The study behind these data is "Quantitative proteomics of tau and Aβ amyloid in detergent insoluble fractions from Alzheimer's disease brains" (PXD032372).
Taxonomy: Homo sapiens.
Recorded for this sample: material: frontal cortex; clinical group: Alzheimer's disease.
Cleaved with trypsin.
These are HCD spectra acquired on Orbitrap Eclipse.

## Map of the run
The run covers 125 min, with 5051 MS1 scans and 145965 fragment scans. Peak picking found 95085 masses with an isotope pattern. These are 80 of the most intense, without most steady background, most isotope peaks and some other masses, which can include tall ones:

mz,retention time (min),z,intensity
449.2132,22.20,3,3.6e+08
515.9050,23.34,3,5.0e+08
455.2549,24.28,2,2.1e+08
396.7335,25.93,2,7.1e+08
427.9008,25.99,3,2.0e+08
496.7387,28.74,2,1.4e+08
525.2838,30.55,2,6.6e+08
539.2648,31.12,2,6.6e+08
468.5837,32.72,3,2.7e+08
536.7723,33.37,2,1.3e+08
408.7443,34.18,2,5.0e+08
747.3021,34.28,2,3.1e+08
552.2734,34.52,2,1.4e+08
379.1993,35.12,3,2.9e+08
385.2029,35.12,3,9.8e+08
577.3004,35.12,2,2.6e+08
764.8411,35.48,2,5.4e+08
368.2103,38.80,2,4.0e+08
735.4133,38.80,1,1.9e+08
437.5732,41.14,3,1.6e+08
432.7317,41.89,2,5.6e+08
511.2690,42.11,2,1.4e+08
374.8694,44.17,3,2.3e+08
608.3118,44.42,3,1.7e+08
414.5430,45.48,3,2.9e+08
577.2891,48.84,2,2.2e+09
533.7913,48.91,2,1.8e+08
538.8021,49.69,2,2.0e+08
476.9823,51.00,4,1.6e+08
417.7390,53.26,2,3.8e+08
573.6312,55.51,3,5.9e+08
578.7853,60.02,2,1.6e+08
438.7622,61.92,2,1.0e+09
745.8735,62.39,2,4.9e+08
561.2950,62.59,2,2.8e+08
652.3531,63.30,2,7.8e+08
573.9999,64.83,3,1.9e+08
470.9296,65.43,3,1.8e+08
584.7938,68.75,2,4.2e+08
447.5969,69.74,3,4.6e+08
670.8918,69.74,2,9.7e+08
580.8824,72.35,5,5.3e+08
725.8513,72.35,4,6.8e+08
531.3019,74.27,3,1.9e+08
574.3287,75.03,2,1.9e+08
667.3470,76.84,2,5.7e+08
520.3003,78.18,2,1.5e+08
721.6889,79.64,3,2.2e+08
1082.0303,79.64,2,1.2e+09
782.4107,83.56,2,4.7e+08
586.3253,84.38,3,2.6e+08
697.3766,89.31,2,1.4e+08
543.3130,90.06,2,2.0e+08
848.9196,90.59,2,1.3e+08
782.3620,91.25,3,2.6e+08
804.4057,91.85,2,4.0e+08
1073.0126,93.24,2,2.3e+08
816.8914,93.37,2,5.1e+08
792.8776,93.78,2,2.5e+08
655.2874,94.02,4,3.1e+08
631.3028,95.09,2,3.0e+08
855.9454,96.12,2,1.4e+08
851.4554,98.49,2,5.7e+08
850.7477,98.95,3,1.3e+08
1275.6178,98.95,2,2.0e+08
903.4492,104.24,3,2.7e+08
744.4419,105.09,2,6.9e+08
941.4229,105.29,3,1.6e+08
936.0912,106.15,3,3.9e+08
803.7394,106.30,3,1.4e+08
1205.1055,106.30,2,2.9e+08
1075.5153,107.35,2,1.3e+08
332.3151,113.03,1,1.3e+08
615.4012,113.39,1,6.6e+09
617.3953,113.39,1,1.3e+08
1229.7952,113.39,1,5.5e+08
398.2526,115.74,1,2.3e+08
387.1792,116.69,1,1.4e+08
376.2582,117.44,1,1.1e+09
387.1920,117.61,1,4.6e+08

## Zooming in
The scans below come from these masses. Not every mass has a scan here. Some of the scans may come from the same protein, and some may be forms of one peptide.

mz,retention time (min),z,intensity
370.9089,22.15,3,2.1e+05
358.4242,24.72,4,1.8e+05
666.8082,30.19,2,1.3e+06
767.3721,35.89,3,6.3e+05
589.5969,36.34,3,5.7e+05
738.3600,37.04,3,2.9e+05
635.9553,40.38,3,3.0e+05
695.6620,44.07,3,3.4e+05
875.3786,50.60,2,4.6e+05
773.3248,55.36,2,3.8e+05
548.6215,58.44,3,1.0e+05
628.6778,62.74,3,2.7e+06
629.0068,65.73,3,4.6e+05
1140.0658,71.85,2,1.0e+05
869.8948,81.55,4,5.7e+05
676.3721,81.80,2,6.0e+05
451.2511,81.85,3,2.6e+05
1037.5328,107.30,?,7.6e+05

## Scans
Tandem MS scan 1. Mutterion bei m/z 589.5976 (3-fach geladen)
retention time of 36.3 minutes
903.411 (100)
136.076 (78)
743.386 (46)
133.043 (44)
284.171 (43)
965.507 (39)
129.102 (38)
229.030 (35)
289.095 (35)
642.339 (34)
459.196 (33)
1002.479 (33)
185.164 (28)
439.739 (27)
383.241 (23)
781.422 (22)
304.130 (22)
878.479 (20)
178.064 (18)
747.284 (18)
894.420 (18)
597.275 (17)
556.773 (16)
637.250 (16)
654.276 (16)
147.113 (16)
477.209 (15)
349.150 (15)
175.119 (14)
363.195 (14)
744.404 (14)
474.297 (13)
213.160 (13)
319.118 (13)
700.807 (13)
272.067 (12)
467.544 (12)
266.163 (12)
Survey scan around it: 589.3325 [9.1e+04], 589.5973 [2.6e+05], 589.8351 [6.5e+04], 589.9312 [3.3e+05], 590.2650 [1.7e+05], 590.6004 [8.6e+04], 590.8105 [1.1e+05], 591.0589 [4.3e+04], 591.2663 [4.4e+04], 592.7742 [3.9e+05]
First choice: QGYQC(cam)QVC(cam)TC(cam)VVHK, 0.99
Identified fragments:
147.11  y1
284.17  y2
383.24  y3
642.34  y5
743.39  y6
903.41  y7
1002.48  y8
349.15  b3
477.21  b4
129.10  y1-H2O
266.16  y2-H2O
363.20  y6-H2O++
556.77  y9-H2O++
700.81  y11-H2O++
459.20  b4-H2O
747.28  b6-H2O
289.10  internal-QC(cam)
133.04  C(cam) immonium
136.08  Y immonium

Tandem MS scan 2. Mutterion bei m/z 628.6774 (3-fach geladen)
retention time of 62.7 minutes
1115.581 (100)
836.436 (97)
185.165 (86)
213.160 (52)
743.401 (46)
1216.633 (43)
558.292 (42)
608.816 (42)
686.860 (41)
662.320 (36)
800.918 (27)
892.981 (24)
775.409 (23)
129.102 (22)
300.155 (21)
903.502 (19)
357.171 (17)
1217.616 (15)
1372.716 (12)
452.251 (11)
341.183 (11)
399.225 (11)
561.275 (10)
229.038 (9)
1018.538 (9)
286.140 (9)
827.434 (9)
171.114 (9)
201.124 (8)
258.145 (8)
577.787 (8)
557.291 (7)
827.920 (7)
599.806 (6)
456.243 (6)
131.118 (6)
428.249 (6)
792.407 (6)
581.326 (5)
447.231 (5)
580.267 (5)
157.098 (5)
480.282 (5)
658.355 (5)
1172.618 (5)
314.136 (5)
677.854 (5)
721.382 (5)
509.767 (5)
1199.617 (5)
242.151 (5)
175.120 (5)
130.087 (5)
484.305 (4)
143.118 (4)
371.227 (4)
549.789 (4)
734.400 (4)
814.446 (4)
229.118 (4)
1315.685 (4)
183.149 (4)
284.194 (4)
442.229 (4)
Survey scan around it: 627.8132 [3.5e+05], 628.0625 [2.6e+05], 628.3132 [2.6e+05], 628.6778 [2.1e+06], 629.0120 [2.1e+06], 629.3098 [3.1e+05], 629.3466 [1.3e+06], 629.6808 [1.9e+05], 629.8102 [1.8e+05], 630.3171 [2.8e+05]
First choice: VLADLGVTPDKITNSGQR, 0.99
Identified fragments:
175.12  y1
447.23  y4
561.28  y5
662.32  y6
775.41  y7
903.50  y8
452.25  y8++
1018.54  y9
509.77  y9++
1115.58  y10
558.29  y10++
1216.63  y11
608.82  y11++
1315.69  y12
658.36  y12++
1372.72  y13
686.86  y13++
743.40  y14++
800.92  y15++
836.44  y16++
892.98  y17++
213.16  b2
284.19  b3
399.23  b4
549.79  y10-NH3++
1199.62  y11-NH3
599.81  y11-H2O++
677.85  y13-H2O++
734.40  y14-H2O++
792.41  y15-NH3++
827.43  y16-H2O++
827.92  y16-NH3++
185.17  a2
371.23  a4
129.10  internal-GV-CO
143.12  internal-LG-CO
157.10  internal-GV
171.11  internal-LG
201.12  internal-VT
229.12  internal-DL
258.15  internal-GVT
286.14  internal-DLG
300.16  internal-LAD
314.14  internal-TPD
341.18  internal-PDK
442.23  internal-TPDK

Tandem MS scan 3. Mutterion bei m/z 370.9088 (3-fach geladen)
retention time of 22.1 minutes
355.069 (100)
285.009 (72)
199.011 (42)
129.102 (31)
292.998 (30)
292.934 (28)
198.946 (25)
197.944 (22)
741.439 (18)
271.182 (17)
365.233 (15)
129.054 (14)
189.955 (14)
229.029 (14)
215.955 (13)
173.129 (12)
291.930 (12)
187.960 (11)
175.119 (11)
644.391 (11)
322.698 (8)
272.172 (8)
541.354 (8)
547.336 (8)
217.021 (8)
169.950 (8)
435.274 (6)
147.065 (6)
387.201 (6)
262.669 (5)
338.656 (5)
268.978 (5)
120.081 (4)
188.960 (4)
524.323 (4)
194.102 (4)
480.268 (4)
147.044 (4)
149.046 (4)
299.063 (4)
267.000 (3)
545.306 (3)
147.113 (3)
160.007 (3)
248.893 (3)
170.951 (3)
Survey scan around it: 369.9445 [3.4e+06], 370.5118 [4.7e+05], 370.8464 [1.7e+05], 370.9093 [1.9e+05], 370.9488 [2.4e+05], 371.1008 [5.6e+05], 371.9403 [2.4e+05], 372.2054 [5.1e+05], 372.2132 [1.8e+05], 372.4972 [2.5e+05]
First choice: KIKPPFKPR, 0.90
Identified fragments:
175.12  y1
272.17  y2
547.34  y4
644.39  y5
322.70  y5++
741.44  y6
435.27  y7++
365.23  precursor-NH3+++
120.08  F immonium

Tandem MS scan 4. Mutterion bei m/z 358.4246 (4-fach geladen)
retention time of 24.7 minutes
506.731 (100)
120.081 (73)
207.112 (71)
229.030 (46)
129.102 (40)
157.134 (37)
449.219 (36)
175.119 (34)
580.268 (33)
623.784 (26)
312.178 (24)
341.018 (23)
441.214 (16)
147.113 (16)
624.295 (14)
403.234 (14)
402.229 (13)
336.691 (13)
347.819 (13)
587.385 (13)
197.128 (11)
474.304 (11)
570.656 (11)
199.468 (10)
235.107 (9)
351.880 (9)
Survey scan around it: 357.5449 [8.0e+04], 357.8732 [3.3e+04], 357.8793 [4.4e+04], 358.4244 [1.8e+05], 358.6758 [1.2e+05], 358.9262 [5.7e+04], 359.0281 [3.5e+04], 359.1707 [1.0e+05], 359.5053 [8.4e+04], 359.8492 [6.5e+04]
First choice: ALSFDNRGEEHR, 0.99
Identified fragments:
175.12  y1
312.18  y2
441.21  y3
449.22  y7++
506.73  y8++
580.27  y9++
623.78  y10++
157.13  a2
207.11  internal-SF-CO
235.11  internal-SF
120.08  F immonium

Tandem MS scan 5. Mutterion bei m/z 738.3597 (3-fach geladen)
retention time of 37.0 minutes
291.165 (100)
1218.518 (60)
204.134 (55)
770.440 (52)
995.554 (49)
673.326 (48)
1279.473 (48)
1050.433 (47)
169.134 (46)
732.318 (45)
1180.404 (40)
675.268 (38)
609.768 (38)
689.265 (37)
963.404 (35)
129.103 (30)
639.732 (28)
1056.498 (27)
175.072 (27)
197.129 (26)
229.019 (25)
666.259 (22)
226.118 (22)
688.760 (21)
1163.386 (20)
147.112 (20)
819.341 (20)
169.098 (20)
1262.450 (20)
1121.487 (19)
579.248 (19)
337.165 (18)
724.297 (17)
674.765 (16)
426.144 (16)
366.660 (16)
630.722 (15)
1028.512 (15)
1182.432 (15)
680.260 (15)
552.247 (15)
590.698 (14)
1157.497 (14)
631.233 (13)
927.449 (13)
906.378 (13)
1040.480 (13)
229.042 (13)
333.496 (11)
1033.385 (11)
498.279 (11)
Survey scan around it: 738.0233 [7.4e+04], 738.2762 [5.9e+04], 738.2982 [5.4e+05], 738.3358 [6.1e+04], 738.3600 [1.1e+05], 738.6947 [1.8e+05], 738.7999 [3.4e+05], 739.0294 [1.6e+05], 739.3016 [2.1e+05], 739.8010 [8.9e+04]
First choice: KLIAGAESPQPASGSSPSEEDR, 0.90
Identified fragments:
732.32  y6
366.66  y6++
819.34  y7
906.38  y8
963.40  y9
1050.43  y10
1121.49  y11
1218.52  y12
609.77  y12++
770.44  b8
995.55  b10
498.28  b10++
169.13  b3-H2O++

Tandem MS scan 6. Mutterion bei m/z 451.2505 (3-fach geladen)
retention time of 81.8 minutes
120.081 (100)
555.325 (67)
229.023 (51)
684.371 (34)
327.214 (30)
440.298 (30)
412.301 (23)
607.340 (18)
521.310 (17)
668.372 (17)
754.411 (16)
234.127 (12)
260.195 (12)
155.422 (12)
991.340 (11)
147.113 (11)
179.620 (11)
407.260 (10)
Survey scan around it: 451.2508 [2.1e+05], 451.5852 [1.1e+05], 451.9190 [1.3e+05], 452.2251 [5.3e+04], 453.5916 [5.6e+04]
First choice: RLGLDEFNFIK, 0.99
Identified fragments:
147.11  y1
260.20  y2
407.26  y3
521.31  y4
668.37  y5
327.21  b3
440.30  b4
555.33  b5
684.37  b6
412.30  a4
120.08  F immonium

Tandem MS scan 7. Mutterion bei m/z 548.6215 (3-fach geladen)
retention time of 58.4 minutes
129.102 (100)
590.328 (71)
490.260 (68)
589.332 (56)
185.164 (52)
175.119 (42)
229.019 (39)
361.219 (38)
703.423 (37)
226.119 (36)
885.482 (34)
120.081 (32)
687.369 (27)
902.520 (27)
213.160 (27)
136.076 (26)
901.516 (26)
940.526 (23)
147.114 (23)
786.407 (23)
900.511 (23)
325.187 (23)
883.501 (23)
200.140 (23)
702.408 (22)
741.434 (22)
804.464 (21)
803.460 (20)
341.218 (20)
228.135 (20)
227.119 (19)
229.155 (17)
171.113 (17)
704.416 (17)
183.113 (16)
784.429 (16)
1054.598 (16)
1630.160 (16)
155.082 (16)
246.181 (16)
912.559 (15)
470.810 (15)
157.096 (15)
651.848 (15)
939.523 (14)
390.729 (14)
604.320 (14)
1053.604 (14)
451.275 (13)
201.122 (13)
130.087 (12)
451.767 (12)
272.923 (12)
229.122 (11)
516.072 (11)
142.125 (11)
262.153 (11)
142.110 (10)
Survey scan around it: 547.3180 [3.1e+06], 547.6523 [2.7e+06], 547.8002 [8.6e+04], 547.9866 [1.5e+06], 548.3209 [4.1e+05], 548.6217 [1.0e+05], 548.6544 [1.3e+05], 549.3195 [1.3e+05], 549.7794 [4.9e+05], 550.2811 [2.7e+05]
First choice: not identified
A peptide near this m/z would explain some peaks: KVPQVSTPTLVEVSR (3+, m/z 547.32): y1 175.12, y2 262.15, y3 361.22, y4 490.26, y5 589.33, y7 803.46, y8 900.51

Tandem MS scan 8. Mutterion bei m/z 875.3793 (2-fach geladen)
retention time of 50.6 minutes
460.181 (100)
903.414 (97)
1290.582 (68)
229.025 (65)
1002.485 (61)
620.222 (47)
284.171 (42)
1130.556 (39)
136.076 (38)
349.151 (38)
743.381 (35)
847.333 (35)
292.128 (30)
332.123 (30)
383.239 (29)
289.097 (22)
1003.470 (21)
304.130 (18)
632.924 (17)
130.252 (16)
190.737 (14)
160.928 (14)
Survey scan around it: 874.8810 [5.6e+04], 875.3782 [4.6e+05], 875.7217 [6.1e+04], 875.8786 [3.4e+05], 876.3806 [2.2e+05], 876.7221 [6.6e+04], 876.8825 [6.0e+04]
Compared with scan 1, the neutral mass is about 17.03 Da lighter. Shared peaks include that scan's y2, y3, y6, y7 and y8. Moved by the same mass: that scan's b3 to 332.12, b4 to 460.18.
First choice: (pyro)-QGYQC(cam)QVC(cam)TC(cam)VVHK, 0.99
Identified fragments:
284.17  y2
383.24  y3
743.38  y6
903.41  y7
1002.49  y8
1290.58  y10
332.12  b3
460.18  b4
847.33  b7
304.13  a3
289.10  internal-QC(cam)
292.13  internal-YQ
349.15  internal-GYQ
136.08  Y immonium

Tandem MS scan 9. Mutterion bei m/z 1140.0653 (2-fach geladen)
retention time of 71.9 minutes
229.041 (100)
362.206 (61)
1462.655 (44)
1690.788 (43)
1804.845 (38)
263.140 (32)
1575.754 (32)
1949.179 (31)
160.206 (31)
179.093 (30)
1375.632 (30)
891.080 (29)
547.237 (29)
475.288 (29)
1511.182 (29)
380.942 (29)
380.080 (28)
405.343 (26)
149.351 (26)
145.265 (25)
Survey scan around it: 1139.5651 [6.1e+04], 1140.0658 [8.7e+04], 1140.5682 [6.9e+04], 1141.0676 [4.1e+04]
First choice: VYVIIDLSGSSGEAPKDNEER at M+1, 0.90
Identified fragments:
547.24  y4
1375.63  y13
1462.66  y14
1575.75  y15
263.14  b2
362.21  b3
475.29  b4

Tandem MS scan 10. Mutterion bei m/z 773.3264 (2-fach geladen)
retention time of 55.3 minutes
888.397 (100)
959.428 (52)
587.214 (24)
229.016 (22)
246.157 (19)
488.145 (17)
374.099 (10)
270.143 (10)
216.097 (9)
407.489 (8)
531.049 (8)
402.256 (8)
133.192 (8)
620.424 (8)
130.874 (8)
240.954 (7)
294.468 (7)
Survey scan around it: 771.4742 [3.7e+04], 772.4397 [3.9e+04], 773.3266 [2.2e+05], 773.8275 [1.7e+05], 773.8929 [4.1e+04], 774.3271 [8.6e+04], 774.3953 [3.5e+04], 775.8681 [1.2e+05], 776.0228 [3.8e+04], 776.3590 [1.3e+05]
First choice: C(pyrocam)ETNVAPNC(cam)GVDAR, 0.40
Identified fragments:
246.16  y2
888.40  y8
959.43  y9
374.10  b3
488.15  b4
587.21  b5
216.10  internal-TN

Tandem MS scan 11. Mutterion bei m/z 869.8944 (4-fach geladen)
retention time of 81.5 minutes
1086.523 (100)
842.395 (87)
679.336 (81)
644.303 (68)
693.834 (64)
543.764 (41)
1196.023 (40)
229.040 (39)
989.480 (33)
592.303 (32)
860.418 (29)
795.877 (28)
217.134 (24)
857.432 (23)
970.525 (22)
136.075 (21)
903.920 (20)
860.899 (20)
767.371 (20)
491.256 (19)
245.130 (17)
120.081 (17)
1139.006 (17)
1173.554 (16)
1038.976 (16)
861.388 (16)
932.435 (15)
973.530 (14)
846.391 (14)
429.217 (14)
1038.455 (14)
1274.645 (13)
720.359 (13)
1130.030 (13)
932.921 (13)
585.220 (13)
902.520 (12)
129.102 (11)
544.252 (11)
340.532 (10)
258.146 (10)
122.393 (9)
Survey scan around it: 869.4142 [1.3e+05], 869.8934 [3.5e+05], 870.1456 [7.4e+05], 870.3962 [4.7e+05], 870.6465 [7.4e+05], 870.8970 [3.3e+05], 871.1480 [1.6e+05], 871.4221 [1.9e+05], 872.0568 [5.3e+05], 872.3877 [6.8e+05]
First choice: ARYESLHISDDVFGESGPDSGGNPFYSTSAASR, 0.99
Identified fragments:
491.26  y5
592.30  y6
679.34  y7
842.40  y8
989.48  y9
1086.52  y10
543.76  y10++
720.36  b6
857.43  b7
429.22  b7++
970.53  b8
644.30  b11++
693.83  b12++
767.37  b13++
795.88  b14++
860.42  b15++
903.92  b16++
932.44  b17++
1038.46  b19++
1139.01  b22++
1196.02  b23++
217.13  internal-PF-CO
245.13  internal-PF
120.08  F immonium
136.08  Y immonium

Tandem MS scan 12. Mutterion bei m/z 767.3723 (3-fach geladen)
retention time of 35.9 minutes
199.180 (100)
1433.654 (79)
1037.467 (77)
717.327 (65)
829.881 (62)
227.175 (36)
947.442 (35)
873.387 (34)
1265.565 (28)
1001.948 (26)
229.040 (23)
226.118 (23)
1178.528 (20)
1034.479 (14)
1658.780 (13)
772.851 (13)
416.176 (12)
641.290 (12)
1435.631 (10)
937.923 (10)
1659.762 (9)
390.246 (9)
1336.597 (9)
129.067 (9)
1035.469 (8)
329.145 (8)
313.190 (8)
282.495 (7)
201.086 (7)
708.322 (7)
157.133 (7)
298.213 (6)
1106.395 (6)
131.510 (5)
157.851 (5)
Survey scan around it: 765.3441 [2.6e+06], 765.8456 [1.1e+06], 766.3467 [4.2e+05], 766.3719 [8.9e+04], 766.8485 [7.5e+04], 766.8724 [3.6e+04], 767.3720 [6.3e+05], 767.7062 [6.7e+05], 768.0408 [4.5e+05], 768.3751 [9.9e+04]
First choice: LIAGAESPQPASGSSPSEEDRSK, 0.99
Identified fragments:
390.25  y3
947.44  y8
1034.48  y9
1178.53  y11
1265.57  y12
1336.60  y13
1433.65  y14
717.33  y14++
1658.78  y16
829.88  y16++
873.39  y17++
937.92  y18++
1001.95  y20++
1037.47  y21++
227.18  b2
298.21  b3
708.32  y14-H2O++
772.85  y15-NH3++
199.18  a2
129.07  internal-AG
201.09  internal-AE
226.12  internal-PQ
329.15  internal-AGAE

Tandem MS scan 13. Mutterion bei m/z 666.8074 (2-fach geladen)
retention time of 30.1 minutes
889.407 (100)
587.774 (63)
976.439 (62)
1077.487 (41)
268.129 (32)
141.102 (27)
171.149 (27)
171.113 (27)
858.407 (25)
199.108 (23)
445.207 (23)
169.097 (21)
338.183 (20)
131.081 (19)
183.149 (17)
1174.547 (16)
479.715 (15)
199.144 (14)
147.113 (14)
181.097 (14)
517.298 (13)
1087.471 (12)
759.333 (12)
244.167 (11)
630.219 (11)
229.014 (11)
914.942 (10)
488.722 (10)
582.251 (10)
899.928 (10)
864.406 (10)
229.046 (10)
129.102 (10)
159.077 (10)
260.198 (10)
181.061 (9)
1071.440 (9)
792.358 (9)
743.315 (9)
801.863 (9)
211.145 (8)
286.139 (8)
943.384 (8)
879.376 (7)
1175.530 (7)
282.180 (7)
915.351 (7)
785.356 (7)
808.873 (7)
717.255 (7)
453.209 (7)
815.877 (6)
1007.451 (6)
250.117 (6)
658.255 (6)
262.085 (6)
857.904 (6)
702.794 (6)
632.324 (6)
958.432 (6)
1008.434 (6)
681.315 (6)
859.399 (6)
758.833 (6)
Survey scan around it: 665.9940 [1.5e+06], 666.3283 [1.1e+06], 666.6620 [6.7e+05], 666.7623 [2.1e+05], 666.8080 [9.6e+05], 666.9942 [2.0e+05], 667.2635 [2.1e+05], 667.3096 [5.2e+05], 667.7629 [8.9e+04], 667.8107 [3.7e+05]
First choice: SAPTSPC(cam)DQEIK, 0.99
Identified fragments:
147.11  y1
260.20  y2
517.30  y4
632.32  y5
792.36  y6
889.41  y7
445.21  y7++
976.44  y8
488.72  y8++
1077.49  y9
1174.55  y10
587.77  y10++
159.08  b2
129.10  y1-H2O
958.43  y8-H2O
479.72  y8-H2O++
131.08  a2
141.10  internal-AP-CO
169.10  internal-AP
171.11  internal-PT-CO
181.10  internal-PT-H2O
199.11  internal-PT
268.13  internal-PTS-H2O
286.14  internal-PTS
630.22  internal-PC(cam)DQE
658.26  internal-PTSPC(cam)D
Likely also present: NM(ox)QDM(ox)VEDYR (2+, m/z 666.76): b2 262.09, y2 338.18, y3 453.21, y4 582.25, y5 681.32, y7 943.38, y8 1071.44

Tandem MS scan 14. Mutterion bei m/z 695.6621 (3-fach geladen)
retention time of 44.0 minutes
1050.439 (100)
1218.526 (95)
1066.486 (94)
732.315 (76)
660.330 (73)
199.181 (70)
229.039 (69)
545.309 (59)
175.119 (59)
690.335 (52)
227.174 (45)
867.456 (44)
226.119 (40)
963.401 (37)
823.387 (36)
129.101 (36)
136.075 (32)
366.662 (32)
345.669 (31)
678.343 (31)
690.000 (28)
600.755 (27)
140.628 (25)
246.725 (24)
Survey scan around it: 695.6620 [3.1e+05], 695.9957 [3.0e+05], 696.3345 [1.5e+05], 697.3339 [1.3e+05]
Compared with scan 5, the neutral mass is about 128.09 Da lighter. Recurring here: that scan's y6, y6++, y9, y10 and y12. Shifted by that mass: that scan's b10 to 867.46 (b9 here).
First choice: LIAGAESPQPASGSSPSEEDR, 0.90
Identified fragments:
175.12  y1
732.32  y6
366.66  y6++
963.40  y9
1050.44  y10
1218.53  y12
227.17  b2
867.46  b9
600.76  y12-H2O++
199.18  a2
226.12  internal-PQ

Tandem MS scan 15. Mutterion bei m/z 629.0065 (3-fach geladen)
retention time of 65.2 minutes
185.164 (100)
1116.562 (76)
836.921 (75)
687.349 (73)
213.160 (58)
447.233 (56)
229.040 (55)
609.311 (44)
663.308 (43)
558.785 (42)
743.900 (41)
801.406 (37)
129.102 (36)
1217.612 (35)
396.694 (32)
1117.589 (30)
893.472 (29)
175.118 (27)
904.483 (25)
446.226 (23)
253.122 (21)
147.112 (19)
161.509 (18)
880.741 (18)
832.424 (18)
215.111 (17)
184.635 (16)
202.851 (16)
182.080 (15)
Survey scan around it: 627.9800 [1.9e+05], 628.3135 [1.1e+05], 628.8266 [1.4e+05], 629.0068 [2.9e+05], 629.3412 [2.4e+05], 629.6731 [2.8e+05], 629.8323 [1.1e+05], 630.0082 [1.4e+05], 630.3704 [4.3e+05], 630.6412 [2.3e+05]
Relative to scan 2, the neutral mass is about 0.99 Da heavier. The peaks in common include that scan's b2, y1 and y4. Moved by the same mass, divided by the ion's charge: that scan's y6 to 663.31, y8 to 904.48, y10 to 1116.56, y10++ to 558.79, y11 to 1217.61.
First choice: VLADLGVTPDKITN(deam)SGQR, 0.98
Identified fragments:
175.12  y1
447.23  y4
663.31  y6
904.48  y8
1116.56  y10
558.79  y10++
1217.61  y11
609.31  y11++
687.35  y13++
743.90  y14++
801.41  y15++
836.92  y16++
893.47  y17++
213.16  b2
215.11  y4-H2O++
185.16  a2

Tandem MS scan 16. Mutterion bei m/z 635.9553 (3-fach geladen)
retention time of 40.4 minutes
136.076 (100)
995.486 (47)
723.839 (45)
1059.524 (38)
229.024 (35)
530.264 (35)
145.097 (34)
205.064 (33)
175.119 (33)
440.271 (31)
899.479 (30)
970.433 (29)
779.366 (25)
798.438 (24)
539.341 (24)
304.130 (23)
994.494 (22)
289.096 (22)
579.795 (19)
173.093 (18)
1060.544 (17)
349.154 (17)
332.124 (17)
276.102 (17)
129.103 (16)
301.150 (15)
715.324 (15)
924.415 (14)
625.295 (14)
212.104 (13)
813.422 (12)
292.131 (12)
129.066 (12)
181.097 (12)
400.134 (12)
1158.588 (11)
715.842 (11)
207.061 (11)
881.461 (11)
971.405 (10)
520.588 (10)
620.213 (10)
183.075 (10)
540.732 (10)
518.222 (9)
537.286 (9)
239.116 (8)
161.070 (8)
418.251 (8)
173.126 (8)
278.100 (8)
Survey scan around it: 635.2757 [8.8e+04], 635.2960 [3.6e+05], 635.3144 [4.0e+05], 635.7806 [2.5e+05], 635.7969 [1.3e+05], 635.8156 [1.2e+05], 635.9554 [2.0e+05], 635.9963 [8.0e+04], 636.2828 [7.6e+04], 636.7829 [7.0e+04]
Relative to scan 8, this peptide measures about 156.10 Da heavier. The peaks in common include scan 8's b3. Shifted by that mass: scan 8's y2 to 440.27 (y3 here), y3 to 539.34 (y4 here), y6 to 899.48 (y7 here), y7 to 1059.52 (y8 here), y8 to 1158.59 (y9 here).
First choice: (pyro)-QGYQC(cam)QVC(cam)TC(cam)VVHKR, 0.99
Identified fragments:
175.12  y1
440.27  y3
539.34  y4
798.44  y6
899.48  y7
1059.52  y8
530.26  y8++
1158.59  y9
579.80  y9++
723.84  y11++
332.12  b3
620.21  b5
715.32  y11-NH3++
779.37  y12-NH3++
304.13  a3
289.10  internal-QC(cam)
292.13  internal-YQ
349.15  internal-GYQ
136.08  Y immonium

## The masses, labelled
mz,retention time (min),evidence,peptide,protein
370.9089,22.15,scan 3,KIKPPFKPR,PRKCE
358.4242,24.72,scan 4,ALSFDNRGEEHR,PRKCE
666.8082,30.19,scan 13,SAPTSPC(cam)DQEIK,PRKCE
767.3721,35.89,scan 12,LIAGAESPQPASGSSPSEEDRSK,PRKCE
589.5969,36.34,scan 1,QGYQC(cam)QVC(cam)TC(cam)VVHK,PRKCE (or a close relative)
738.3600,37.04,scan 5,KLIAGAESPQPASGSSPSEEDR,PRKCE
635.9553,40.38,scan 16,(pyro)-QGYQC(cam)QVC(cam)TC(cam)VVHKR,PRKCE (or a close relative)
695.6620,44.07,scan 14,LIAGAESPQPASGSSPSEEDR,PRKCE
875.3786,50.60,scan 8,(pyro)-QGYQC(cam)QVC(cam)TC(cam)VVHK,PRKCE (or a close relative)
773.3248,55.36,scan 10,C(pyrocam)ETNVAPNC(cam)GVDAR (only a guess),"PRKCE, if the peptide is right"
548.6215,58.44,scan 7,not assigned,-
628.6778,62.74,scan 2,VLADLGVTPDKITNSGQR,PRKCE
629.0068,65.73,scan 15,VLADLGVTPDKITN(deam)SGQR,PRKCE
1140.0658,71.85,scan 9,VYVIIDLSGSSGEAPKDNEER at M+1,PRKCE
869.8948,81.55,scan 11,ARYESLHISDDVFGESGPDSGGNPFYSTSAASR,PGBD5
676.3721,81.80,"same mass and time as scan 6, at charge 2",RLGLDEFNFIK,PRKCE
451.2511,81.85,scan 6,RLGLDEFNFIK,PRKCE
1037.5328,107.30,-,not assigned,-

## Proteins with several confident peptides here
- Scans 1, 2, 3, 4, 5, 6, 8, 9, 12, 13, 14, 15 and 16: 11 peptides of Protein kinase C epsilon type (PRKCE, Q02156). These scans cover residues 125-145, 197-211, 302-319, 322-357, 366-377, 402-412 and 680-688 of its 737 residues. 2 of the peptides could also come from a close relative. Scan 10 may belong here too.